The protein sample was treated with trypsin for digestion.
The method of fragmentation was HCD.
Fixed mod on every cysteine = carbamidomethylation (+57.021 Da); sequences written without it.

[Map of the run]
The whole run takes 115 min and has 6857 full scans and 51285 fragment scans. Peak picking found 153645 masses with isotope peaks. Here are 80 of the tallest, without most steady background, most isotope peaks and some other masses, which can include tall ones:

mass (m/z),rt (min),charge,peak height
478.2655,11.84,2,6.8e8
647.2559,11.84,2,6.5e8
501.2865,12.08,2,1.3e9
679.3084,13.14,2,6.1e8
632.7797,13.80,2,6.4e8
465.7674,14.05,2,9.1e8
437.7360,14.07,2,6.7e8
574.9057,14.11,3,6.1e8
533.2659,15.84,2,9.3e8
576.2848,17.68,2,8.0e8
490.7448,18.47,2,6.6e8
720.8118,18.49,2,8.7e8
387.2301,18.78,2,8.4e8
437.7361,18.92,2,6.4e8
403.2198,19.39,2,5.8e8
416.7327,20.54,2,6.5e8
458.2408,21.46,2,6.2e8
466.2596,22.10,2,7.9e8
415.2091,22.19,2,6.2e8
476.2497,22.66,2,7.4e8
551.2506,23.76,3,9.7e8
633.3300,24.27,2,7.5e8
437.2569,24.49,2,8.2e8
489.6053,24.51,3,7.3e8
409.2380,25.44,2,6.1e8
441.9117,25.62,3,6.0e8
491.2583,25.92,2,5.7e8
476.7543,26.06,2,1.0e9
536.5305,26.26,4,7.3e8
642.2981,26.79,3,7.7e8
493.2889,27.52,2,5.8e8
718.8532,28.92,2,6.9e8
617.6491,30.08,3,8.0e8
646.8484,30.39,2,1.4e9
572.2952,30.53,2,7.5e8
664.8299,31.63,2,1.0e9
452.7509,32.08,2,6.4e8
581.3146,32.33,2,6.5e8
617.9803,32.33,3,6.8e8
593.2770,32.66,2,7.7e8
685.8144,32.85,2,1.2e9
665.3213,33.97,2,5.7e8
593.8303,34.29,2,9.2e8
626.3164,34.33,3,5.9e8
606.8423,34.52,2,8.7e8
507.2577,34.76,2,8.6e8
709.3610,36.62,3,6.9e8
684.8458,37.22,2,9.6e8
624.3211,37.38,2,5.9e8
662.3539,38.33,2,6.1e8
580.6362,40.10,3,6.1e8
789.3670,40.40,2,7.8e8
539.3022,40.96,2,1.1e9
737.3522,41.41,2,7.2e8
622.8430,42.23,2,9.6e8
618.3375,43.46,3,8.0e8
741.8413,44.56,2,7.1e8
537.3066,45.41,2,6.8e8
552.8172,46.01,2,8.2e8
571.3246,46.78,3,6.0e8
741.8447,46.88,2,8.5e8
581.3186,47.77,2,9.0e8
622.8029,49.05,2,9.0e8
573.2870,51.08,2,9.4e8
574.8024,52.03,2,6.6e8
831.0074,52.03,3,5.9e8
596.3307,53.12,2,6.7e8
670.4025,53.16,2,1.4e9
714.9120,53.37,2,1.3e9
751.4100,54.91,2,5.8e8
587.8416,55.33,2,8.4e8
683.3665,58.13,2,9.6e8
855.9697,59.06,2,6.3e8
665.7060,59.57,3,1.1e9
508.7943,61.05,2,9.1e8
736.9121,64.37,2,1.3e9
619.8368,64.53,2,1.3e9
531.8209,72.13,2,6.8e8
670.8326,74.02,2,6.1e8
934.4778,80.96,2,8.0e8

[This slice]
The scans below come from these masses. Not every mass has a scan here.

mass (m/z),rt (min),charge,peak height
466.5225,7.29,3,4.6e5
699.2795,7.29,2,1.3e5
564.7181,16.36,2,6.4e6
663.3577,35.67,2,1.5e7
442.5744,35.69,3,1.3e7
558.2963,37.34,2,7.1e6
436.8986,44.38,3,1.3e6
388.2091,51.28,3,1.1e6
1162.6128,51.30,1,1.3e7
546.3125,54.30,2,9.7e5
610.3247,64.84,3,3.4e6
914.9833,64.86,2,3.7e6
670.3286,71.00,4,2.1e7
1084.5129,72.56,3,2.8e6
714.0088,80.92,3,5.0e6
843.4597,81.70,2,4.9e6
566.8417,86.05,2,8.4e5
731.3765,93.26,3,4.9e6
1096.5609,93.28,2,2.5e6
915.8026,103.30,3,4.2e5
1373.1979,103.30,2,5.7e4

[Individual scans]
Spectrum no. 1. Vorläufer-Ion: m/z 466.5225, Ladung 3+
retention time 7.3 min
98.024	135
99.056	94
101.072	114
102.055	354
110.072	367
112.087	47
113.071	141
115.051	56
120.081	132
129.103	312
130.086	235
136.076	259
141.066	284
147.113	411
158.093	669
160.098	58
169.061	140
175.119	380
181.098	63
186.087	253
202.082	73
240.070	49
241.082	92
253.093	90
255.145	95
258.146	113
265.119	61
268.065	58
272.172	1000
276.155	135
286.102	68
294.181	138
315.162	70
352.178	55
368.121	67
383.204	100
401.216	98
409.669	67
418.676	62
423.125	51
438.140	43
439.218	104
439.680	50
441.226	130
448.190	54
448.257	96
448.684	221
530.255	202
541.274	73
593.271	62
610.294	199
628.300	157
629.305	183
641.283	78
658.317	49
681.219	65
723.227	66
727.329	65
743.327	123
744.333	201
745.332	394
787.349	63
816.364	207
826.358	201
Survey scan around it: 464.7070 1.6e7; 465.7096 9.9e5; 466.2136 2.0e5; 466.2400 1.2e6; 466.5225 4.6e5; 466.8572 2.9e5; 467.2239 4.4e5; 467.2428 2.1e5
Likeliest peptide: NDDHEEQEEPR [very likely, 90%]
Identified fragments:
m/z 101.07: imm. Q
m/z 102.06: imm. E
m/z 110.07: imm. H
m/z 112.09: imm. R-17
m/z 158.09: y1-17
m/z 175.12: y1
m/z 202.08: a2
m/z 255.15: y2-17
m/z 272.17: y2
m/z 368.12: DDH internal
m/z 383.20: y3-18
m/z 401.22: y3
m/z 530.26: y4
m/z 641.28: y5-17
m/z 658.32: y5
m/z 723.23: b6-17

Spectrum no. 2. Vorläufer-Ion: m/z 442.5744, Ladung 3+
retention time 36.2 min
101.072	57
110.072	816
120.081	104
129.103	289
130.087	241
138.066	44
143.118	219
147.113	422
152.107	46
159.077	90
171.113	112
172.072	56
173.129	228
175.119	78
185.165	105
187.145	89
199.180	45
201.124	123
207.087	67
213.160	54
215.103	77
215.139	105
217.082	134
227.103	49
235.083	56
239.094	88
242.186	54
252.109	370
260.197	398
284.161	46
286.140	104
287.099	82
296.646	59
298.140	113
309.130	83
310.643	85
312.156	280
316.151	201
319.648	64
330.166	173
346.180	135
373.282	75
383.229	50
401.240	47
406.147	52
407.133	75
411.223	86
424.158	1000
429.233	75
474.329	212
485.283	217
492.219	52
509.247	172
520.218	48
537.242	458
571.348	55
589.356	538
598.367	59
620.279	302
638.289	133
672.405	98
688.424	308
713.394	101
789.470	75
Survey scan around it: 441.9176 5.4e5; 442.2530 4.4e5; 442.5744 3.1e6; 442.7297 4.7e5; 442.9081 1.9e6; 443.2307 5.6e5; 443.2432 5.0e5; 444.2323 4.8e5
Likeliest peptide: HNGDLTVDTIIK [near certain, 99%]
Identified fragments:
m/z 110.07: imm. H
m/z 129.10: y1-18
m/z 130.09: y1-17
m/z 147.11: y1
m/z 172.07: NG internal
m/z 173.13: TV-28 internal
m/z 187.15: y3(2+)
m/z 201.12: TV internal
m/z 215.10: VD internal
m/z 215.14: LT internal
m/z 217.08: DT internal
m/z 235.08: b2-17
m/z 242.19: y2-18
m/z 252.11: b2
m/z 260.20: y2
m/z 286.14: GDL internal
m/z 287.10: NGD internal
m/z 298.14: TVD-18 internal
m/z 309.13: b3
m/z 310.64: b6-18(2+)
m/z 312.16: DLT-18 internal
m/z 316.15: TVD internal
m/z 319.65: b6(2+)
m/z 330.17: DLT internal
m/z 373.28: y3
m/z 406.15: b4-18
m/z 407.13: b4-17
m/z 424.16: b4
m/z 429.23: DLTV internal
m/z 474.33: y4
m/z 509.25: a5
m/z 520.22: b5-17
m/z 537.24: b5
m/z 571.35: y5-18
m/z 589.36: y5
m/z 620.28: b6-18
m/z 638.29: b6
m/z 688.42: y6
m/z 789.47: y7

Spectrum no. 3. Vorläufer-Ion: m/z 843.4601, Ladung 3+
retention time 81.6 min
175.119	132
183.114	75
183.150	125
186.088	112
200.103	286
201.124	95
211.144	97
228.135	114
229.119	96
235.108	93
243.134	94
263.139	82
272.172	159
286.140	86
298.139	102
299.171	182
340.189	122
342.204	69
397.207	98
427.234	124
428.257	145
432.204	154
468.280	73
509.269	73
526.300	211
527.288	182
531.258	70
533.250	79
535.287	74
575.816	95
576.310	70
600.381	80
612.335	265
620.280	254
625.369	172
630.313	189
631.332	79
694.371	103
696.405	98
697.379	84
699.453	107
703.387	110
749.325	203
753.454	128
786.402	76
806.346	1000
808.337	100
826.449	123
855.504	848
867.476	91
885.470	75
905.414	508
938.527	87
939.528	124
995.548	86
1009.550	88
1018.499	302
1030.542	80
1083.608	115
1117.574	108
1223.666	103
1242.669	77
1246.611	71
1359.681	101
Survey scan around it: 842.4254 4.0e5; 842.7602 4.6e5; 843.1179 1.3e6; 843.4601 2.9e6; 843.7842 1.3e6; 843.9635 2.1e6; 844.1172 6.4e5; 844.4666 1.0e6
Likeliest peptide: TPFGQVPVLSVDGFDIPQSAAIIR at M+1 [very likely, 90%]
Identified fragments:
m/z 175.12: y1
m/z 428.26: y8(2+)
m/z 531.26: b5
m/z 786.40: y15-17(2+)
m/z 826.45: b8
m/z 855.50: y8
m/z 939.53: b9
m/z 1083.61: y10

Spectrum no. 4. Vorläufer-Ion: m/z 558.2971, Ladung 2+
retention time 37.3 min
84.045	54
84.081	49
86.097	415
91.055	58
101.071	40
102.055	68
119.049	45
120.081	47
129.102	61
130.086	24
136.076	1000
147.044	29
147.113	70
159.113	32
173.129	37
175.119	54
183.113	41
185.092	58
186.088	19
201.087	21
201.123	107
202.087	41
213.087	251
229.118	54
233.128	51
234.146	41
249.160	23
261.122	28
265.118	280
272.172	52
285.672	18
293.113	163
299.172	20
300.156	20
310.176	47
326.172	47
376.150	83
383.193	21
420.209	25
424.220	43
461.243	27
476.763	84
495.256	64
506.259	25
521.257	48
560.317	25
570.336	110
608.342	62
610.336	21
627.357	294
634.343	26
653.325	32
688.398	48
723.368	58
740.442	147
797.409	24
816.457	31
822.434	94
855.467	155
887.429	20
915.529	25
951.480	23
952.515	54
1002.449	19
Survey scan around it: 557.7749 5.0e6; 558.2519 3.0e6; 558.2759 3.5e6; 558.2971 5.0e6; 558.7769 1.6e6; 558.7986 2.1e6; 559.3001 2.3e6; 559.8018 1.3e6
Likeliest peptide: YPDIGPINAR [near certain, 99%]
Identified fragments:
m/z 86.10: imm. L/I
m/z 136.08: imm. Y
m/z 175.12: y1
m/z 185.09: PD-28 internal
m/z 186.09: NA internal
m/z 201.12: DI-28 internal
m/z 213.09: PD internal
m/z 229.12: DI internal
m/z 233.13: a2
m/z 261.12: b2
m/z 285.67: y5(2+)
m/z 299.17: INA internal
m/z 326.17: PDI internal
m/z 376.15: b3
m/z 383.19: PDIG internal
m/z 476.76: y9(2+)
m/z 570.34: y5
m/z 610.34: y6-17
m/z 627.36: y6
m/z 740.44: y7
m/z 855.47: y8
m/z 952.52: y9
Looks chimeric with: YEVDIANYK, 2+, precursor 557.78. Ions: y1 147.11, b2 293.11, y2 310.18, y3 424.22, y4 495.26, y5 608.34, y6 723.37, y7 822.43, y8 951.48

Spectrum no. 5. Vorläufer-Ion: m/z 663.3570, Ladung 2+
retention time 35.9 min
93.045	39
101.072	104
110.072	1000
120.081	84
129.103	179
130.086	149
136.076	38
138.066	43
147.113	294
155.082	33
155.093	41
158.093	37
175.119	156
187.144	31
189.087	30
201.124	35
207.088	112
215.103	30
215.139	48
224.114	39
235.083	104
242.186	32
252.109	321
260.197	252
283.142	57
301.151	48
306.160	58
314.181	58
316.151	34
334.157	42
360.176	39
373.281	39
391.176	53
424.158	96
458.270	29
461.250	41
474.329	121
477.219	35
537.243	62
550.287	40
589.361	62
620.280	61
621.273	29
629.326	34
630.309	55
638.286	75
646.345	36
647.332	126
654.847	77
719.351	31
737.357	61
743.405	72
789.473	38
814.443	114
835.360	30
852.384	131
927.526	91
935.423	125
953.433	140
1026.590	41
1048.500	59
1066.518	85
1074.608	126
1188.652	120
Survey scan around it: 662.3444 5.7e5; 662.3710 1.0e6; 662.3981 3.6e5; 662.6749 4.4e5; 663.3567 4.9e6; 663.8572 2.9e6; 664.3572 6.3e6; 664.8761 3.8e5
Same neutral mass as scan 2, at another charge and at about the same time. Recurring here: scan 2's b5, b6, y1, y2, y3, y4, y5 and y7.
Likeliest peptide: HNGDLTVDTIIK [near certain, 99%]
Identified fragments:
m/z 110.07: imm. H
m/z 129.10: y1-18
m/z 130.09: y1-17
m/z 147.11: y1
m/z 187.14: LT-28 internal
m/z 201.12: TV internal
m/z 215.10: VD internal
m/z 215.14: LT internal
m/z 224.11: a2
m/z 235.08: b2-17
m/z 242.19: y2-18
m/z 252.11: b2
m/z 260.20: y2
m/z 316.15: TVD internal
m/z 360.18: b7-18(2+)
m/z 373.28: y3
m/z 424.16: b4
m/z 474.33: y4
m/z 477.22: b9(2+)
m/z 537.24: b5
m/z 589.36: y5
m/z 620.28: b6-18
m/z 638.29: b6
m/z 654.85: precursor-17(2+)
m/z 719.35: b7-18
m/z 737.36: b7
m/z 789.47: y7
m/z 835.36: b8-17
m/z 852.38: b8
m/z 935.42: b9-18
m/z 953.43: b9
m/z 1048.50: b10-18
m/z 1066.52: b10
m/z 1074.61: y10
m/z 1188.65: y11

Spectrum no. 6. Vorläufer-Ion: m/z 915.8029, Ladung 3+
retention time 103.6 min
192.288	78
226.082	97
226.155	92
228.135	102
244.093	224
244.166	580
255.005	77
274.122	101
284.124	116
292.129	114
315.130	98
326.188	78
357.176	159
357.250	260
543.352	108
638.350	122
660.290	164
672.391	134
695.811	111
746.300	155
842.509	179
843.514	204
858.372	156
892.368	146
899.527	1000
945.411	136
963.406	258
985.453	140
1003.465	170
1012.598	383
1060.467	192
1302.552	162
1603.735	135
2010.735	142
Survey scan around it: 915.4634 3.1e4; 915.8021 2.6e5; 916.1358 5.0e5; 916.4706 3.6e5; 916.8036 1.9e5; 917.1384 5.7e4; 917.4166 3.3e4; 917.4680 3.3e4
Likeliest peptide: QYVENEEALNEAETLLGGLESVLPK [very likely, 90%]
Identified fragments:
m/z 226.08: EN-18 internal
m/z 226.16: y2-18
m/z 228.14: LN internal
m/z 244.09: EN internal
m/z 244.17: y2
m/z 274.12: b2-18
m/z 292.13: b2
m/z 315.13: NEA internal
m/z 357.18: LNE internal
m/z 357.25: y3
m/z 543.35: y5
m/z 672.39: y6
m/z 746.30: b6-17
m/z 892.37: b7
m/z 899.53: y9
m/z 963.41: b8
m/z 1012.60: y10
m/z 1302.55: b11-17

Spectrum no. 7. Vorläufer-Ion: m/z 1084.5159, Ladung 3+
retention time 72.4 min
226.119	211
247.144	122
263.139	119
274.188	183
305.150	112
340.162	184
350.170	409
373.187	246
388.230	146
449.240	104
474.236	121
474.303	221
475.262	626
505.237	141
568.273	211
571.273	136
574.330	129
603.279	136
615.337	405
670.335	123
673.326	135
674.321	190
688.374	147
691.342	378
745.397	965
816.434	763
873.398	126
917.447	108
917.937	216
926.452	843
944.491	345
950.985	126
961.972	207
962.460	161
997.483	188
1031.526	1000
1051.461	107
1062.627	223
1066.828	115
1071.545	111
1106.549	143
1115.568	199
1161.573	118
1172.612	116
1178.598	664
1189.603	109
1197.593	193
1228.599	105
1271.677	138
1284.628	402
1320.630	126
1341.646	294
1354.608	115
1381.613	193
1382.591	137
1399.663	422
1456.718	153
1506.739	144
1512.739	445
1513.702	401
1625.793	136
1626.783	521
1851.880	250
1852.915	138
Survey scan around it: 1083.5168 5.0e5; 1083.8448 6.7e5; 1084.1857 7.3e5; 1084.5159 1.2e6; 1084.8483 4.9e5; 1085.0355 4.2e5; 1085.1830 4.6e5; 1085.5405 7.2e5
Likeliest peptide: VGDAIDVVNNDQEYNVSVDVSQFEPEELK [very likely, 90%]
Identified fragments:
m/z 571.27: b6
m/z 615.34: y5
m/z 670.34: b7
m/z 997.48: b10
m/z 1106.55: y9
m/z 1320.63: y11
m/z 1506.74: y13

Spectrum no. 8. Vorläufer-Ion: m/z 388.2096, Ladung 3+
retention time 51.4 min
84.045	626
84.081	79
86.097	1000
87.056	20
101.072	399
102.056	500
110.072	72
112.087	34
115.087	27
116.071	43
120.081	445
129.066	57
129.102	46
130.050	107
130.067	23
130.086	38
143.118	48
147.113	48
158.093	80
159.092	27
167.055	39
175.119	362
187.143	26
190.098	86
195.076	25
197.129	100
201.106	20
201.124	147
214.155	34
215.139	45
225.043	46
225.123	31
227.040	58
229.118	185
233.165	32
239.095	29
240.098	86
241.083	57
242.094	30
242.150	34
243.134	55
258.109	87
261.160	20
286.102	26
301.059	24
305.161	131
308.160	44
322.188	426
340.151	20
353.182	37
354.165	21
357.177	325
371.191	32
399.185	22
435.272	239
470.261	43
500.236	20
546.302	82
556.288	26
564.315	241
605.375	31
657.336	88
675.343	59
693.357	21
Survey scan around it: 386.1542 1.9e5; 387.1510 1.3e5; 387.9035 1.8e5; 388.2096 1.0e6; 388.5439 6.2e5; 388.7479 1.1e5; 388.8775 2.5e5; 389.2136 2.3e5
Likeliest peptide: VEQLEEIFR [near certain, 99%]
Identified fragments:
m/z 84.05: imm. E-18
m/z 86.10: imm. L/I
m/z 101.07: imm. Q
m/z 102.06: imm. E
m/z 112.09: imm. R-17
m/z 120.08: imm. F
m/z 158.09: y1-17
m/z 175.12: y1
m/z 201.12: a2
m/z 214.16: QL-28 internal
m/z 215.14: LE-28 internal
m/z 225.12: LE-18 internal
m/z 229.12: b2
m/z 233.17: IF-28 internal
m/z 240.10: EQ-18 internal
m/z 242.15: QL internal
m/z 243.13: LE internal
m/z 258.11: EQ internal
m/z 261.16: IF internal
m/z 305.16: y2-17
m/z 322.19: y2
m/z 340.15: b3-17
m/z 353.18: EQL-18 internal
m/z 357.18: b3
m/z 371.19: EQL internal
m/z 435.27: y3
m/z 470.26: b4
m/z 500.24: EQLE internal
m/z 546.30: y4-18
m/z 564.32: y4
m/z 675.34: y5-18
m/z 693.36: y5

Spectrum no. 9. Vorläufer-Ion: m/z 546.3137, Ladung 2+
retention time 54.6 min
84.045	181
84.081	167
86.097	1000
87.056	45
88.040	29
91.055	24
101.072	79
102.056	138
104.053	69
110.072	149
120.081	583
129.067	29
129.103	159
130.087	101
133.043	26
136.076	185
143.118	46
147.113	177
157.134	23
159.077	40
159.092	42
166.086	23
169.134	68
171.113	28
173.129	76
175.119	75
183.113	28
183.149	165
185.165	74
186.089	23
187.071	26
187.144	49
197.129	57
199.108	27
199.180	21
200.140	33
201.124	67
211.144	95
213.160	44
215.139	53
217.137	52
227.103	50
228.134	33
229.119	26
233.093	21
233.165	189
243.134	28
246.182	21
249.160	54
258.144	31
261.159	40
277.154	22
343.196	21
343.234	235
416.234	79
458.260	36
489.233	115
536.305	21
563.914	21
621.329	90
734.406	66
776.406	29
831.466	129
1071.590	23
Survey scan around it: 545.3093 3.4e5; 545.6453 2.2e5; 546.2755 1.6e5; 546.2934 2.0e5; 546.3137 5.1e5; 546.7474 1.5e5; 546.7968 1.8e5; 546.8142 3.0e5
Likeliest peptide: LFPLYDPVK [near certain, 99%]
Identified fragments:
m/z 84.08: imm. K-17
m/z 86.10: imm. L/I
m/z 88.04: imm. D
m/z 120.08: imm. F
m/z 129.10: y1-18
m/z 130.09: y1-17
m/z 136.08: imm. Y
m/z 147.11: y1
m/z 169.13: PV-28 internal
m/z 183.15: PL-28 internal
m/z 197.13: PV internal
m/z 211.14: PL internal
m/z 233.17: a2
m/z 246.18: y2
m/z 249.16: LY-28 internal
m/z 261.16: b2
m/z 277.15: LY internal
m/z 343.23: y3
m/z 416.23: y7(2+)
m/z 458.26: y4
m/z 489.23: PLYD internal
m/z 621.33: y5
m/z 734.41: y6
m/z 831.47: y7

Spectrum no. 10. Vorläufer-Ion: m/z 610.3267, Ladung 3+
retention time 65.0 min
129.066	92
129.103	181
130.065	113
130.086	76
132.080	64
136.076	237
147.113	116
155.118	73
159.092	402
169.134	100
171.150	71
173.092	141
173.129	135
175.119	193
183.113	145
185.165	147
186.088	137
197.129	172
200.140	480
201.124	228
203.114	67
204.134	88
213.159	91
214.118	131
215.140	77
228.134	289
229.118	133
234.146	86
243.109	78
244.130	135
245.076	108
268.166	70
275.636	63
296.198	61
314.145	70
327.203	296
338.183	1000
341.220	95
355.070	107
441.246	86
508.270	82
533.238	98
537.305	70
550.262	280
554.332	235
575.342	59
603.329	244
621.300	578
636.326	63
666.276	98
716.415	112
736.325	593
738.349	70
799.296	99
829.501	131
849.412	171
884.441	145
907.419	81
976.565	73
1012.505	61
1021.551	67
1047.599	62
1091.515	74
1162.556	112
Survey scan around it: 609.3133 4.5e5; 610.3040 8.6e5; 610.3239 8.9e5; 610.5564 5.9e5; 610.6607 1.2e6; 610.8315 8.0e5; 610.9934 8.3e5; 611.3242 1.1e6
Likeliest peptide: NLVNLIAGGQIDAPDYR [near certain, 99%]
Identified fragments:
m/z 129.07: AG internal
m/z 136.08: imm. Y
m/z 175.12: y1
m/z 185.17: LV-28 internal
m/z 186.09: GQ internal
m/z 200.14: a2
m/z 201.12: ID-28 internal
m/z 213.16: LV internal
m/z 214.12: VN internal
m/z 228.13: b2
m/z 229.12: ID internal
m/z 243.11: GGQ internal
m/z 275.64: y4(2+)
m/z 314.15: AGGQ internal
m/z 327.20: b3
m/z 338.18: y2
m/z 341.22: NLI internal
m/z 441.25: b4
m/z 533.24: y4-17
m/z 537.31: b5-17
m/z 550.26: y4
m/z 554.33: b5
m/z 621.30: y5
m/z 736.33: y6
m/z 849.41: y7
m/z 1091.52: y10
m/z 1162.56: y11

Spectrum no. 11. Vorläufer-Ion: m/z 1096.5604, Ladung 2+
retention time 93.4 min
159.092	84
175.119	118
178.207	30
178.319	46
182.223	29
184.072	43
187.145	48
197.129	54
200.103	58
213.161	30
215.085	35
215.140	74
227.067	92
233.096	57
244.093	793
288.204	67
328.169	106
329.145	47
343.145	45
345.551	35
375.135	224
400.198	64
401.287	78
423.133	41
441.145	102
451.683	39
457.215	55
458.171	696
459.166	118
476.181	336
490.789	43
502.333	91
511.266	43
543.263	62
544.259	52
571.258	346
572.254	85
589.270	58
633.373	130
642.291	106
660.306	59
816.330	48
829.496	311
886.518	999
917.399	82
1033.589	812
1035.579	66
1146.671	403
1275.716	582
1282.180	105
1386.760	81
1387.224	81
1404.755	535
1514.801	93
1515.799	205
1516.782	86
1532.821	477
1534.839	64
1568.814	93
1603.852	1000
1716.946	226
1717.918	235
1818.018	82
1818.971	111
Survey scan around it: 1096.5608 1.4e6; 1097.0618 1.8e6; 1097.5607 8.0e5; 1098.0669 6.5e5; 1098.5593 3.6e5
Likeliest peptide: DQMTIAQEEIFGPVMTIIR [near certain, 99%]
Identified fragments:
m/z 175.12: y1
m/z 187.15: TI-28 internal
m/z 197.13: PV internal
m/z 200.10: AQ internal
m/z 215.09: MT-18 internal
m/z 215.14: TI internal
m/z 227.07: b2-17
m/z 233.10: MT internal
m/z 244.09: b2
m/z 288.20: y2
m/z 328.17: PVM internal
m/z 329.15: AQE internal
m/z 375.14: b3
m/z 401.29: y3
m/z 458.17: b4-18
m/z 476.18: b4
m/z 502.33: y4
m/z 571.26: b5-18
m/z 589.27: b5
m/z 633.37: y5
m/z 642.29: b6-18
m/z 660.31: b6
m/z 829.50: y7
m/z 886.52: y8
m/z 917.40: b8
m/z 1033.59: y9
m/z 1146.67: y10
m/z 1275.72: y11
m/z 1386.76: y12-18
m/z 1404.76: y12
m/z 1514.80: y13-18
m/z 1515.80: y13-17
m/z 1532.82: y13
m/z 1603.85: y14
m/z 1716.95: y15

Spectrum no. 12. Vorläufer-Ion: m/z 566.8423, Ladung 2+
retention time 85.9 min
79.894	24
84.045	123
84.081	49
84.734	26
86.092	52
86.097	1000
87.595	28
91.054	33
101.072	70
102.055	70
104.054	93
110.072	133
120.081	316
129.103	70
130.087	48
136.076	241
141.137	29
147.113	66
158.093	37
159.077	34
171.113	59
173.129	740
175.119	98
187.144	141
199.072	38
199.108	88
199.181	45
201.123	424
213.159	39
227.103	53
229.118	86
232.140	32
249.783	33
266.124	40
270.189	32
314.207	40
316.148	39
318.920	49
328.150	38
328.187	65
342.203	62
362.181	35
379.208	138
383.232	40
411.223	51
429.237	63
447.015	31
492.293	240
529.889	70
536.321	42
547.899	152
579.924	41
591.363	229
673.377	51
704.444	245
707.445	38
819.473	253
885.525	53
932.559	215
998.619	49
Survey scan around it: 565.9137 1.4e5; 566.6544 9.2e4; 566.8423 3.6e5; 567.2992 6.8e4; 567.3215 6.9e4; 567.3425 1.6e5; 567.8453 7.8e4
Likeliest peptide: SLLDLVIFGR [near certain, 99%]
Identified fragments:
m/z 86.10: imm. L/I
m/z 120.08: imm. F
m/z 158.09: y1-17
m/z 173.13: a2
m/z 175.12: y1
m/z 201.12: b2
m/z 213.16: LV internal
m/z 229.12: LD internal
m/z 232.14: y2
m/z 314.21: b3
m/z 328.19: DLV internal
m/z 342.20: LLD internal
m/z 362.18: y3-17
m/z 379.21: y3
m/z 411.22: b4-18
m/z 429.24: b4
m/z 492.29: y4
m/z 591.36: y5
m/z 704.44: y6
m/z 819.47: y7
m/z 932.56: y8

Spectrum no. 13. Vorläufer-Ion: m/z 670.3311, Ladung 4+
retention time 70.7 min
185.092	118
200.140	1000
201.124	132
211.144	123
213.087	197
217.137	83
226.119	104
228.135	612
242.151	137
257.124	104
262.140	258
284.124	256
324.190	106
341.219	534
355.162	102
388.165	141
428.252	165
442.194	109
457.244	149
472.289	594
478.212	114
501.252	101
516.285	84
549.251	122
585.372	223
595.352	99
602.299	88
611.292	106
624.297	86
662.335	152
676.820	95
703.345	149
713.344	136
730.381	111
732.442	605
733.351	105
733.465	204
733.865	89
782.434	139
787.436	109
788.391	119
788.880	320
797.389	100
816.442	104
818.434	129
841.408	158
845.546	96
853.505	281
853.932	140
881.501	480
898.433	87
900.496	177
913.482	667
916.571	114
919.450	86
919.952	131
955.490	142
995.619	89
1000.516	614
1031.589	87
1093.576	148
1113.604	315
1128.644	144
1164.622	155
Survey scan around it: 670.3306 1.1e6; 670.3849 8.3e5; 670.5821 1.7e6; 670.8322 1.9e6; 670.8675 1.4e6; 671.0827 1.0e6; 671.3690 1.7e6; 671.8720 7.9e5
Likeliest peptide: SPQESLAQMIQLMHEHGVLATDDK [near certain, 99%]
Identified fragments:
m/z 185.09: b2
m/z 262.14: y2
m/z 341.22: GVLA internal
m/z 355.16: PQE internal
m/z 442.19: b4
m/z 478.21: y4
m/z 501.25: QMIQ internal
m/z 549.25: y5
m/z 602.30: y11-18(2+)
m/z 611.29: y11(2+)
m/z 624.30: b6-18
m/z 662.34: y6
m/z 676.82: y12(2+)
m/z 713.34: b7
m/z 733.35: y13(2+)
m/z 788.39: y14-18(2+)
m/z 788.88: b14-18(2+)
m/z 797.39: y14(2+)
m/z 818.43: y8
m/z 841.41: b8
m/z 853.93: y15(2+)
m/z 919.45: y16(2+)
m/z 919.95: y16(2+) isotope
m/z 955.49: y9

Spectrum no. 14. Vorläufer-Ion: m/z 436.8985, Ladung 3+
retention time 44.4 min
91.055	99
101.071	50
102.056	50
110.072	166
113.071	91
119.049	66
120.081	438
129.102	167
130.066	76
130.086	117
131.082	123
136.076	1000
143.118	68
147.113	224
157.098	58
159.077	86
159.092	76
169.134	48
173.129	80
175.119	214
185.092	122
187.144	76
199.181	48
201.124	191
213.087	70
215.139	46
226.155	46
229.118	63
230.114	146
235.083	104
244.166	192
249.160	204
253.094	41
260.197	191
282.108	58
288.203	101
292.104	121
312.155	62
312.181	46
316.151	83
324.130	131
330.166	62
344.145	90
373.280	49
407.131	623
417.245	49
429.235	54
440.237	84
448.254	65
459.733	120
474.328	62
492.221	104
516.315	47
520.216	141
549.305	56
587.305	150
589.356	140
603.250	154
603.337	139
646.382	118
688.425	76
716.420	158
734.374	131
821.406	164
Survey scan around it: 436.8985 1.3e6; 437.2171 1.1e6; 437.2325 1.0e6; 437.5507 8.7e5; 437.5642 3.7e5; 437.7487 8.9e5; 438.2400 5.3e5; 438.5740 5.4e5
Relative to scan 5, this peptide measures about 17.03 Da lighter. Recurring here: that scan's y1, y2, y3, y4 and y5. Moved by the same mass: scan 5's b2 to 235.08, b4 to 407.13, b5 to 520.22.
Likeliest peptide: HN[Ammonia-loss]GDLTVDTIIK [likely, 70%]
Identified fragments:
m/z 110.07: imm. H
m/z 129.10: y1-18
m/z 130.09: y1-17
m/z 147.11: y1
m/z 187.14: y3(2+)
m/z 235.08: b2
m/z 260.20: y2
m/z 292.10: b3
m/z 312.16: DLT-18 internal
m/z 316.15: TVD internal
m/z 330.17: DLT internal
m/z 373.28: y3
m/z 407.13: b4
m/z 429.24: DLTV internal
m/z 474.33: y4
m/z 492.22: a5
m/z 520.22: b5
m/z 589.36: y5
m/z 603.25: b6-18
m/z 688.43: y6

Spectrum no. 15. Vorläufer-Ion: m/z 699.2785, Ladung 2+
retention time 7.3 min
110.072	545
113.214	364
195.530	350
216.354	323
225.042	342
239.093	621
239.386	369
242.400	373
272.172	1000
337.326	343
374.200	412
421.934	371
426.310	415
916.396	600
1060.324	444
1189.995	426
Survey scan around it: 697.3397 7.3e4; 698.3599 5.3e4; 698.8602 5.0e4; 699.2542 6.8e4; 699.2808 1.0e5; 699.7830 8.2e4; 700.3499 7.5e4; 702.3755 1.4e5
Likeliest peptide: NDDHEEQEEPR [toss-up, 60%]
Identified fragments:
m/z 110.07: imm. H
m/z 272.17: y2
m/z 916.40: y7

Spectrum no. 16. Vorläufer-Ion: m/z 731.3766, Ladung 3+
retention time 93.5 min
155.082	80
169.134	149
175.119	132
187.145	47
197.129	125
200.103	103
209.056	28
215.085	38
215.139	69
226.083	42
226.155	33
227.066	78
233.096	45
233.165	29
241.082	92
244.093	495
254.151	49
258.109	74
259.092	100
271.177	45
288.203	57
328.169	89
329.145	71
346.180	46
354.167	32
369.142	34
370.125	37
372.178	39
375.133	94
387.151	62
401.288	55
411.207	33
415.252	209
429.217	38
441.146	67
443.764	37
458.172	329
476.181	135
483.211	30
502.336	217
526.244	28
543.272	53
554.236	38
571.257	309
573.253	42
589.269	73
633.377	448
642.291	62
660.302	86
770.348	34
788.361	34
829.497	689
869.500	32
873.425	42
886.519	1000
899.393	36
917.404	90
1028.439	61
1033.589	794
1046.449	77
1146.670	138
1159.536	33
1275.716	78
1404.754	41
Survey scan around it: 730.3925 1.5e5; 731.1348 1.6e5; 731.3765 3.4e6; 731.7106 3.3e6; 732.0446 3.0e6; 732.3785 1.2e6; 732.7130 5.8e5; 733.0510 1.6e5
Same neutral mass as scan 11, in a different charge state and at about the same time. Shared peaks include scan 11's y4, y5, y7, y8, y9, y10, y11 and y12.
Likeliest peptide: DQMTIAQEEIFGPVMTIIR [near certain, 99%]
Identified fragments:
m/z 155.08: GP internal
m/z 169.13: PV-28 internal
m/z 175.12: y1
m/z 187.15: TI-28 internal
m/z 197.13: PV internal
m/z 200.10: AQ internal
m/z 215.09: MT-18 internal
m/z 215.14: TI internal
m/z 226.08: b2-18
m/z 227.07: b2-17
m/z 233.10: MT internal
m/z 241.08: EE-18 internal
m/z 244.09: b2
m/z 254.15: GPV internal
m/z 258.11: QE internal
m/z 259.09: EE internal
m/z 271.18: y2-17
m/z 288.20: y2
m/z 328.17: PVM internal
m/z 329.15: AQE internal
m/z 346.18: MTI internal
m/z 354.17: EEI-18 internal
m/z 369.14: QEE-18 internal
m/z 372.18: EEI internal
m/z 375.13: b3
m/z 387.15: QEE internal
m/z 401.29: y3
m/z 415.25: y7(2+)
m/z 429.22: PVMT internal
m/z 443.76: y8(2+)
m/z 458.17: b4-18
m/z 476.18: b4
m/z 502.34: y4
m/z 571.26: b5-18
m/z 589.27: b5
m/z 633.38: y5
m/z 642.29: b6-18
m/z 660.30: b6
m/z 770.35: b7-18
m/z 788.36: b7
m/z 829.50: y7
m/z 869.50: y8-17
m/z 886.52: y8
m/z 899.39: b8-18
m/z 917.40: b8
m/z 1028.44: b9-18
m/z 1033.59: y9
m/z 1046.45: b9
m/z 1146.67: y10
m/z 1159.54: b10
m/z 1275.72: y11
m/z 1404.75: y12

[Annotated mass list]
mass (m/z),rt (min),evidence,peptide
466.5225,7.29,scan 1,NDDHEEQEEPR
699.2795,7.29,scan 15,NDDHEEQEEPR (uncertain)
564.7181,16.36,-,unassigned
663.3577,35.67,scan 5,HNGDLTVDTIIK
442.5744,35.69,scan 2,HNGDLTVDTIIK
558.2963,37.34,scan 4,YPDIGPINAR
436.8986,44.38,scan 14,HN[Ammonia-loss]GDLTVDTIIK (uncertain)
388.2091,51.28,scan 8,VEQLEEIFR
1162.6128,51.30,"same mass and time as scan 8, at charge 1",VEQLEEIFR
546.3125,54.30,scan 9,LFPLYDPVK
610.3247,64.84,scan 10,NLVNLIAGGQIDAPDYR
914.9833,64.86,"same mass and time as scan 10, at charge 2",NLVNLIAGGQIDAPDYR
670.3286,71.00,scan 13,SPQESLAQMIQLMHEHGVLATDDK
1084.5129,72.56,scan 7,VGDAIDVVNNDQEYNVSVDVSQFEPEELK
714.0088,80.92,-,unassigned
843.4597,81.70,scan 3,TPFGQVPVLSVDGFDIPQSAAIIR at M+1
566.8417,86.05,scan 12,SLLDLVIFGR
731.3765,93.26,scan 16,DQMTIAQEEIFGPVMTIIR
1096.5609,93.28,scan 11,DQMTIAQEEIFGPVMTIIR
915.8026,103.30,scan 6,QYVENEEALNEAETLLGGLESVLPK
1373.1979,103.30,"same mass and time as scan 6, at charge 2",QYVENEEALNEAETLLGGLESVLPK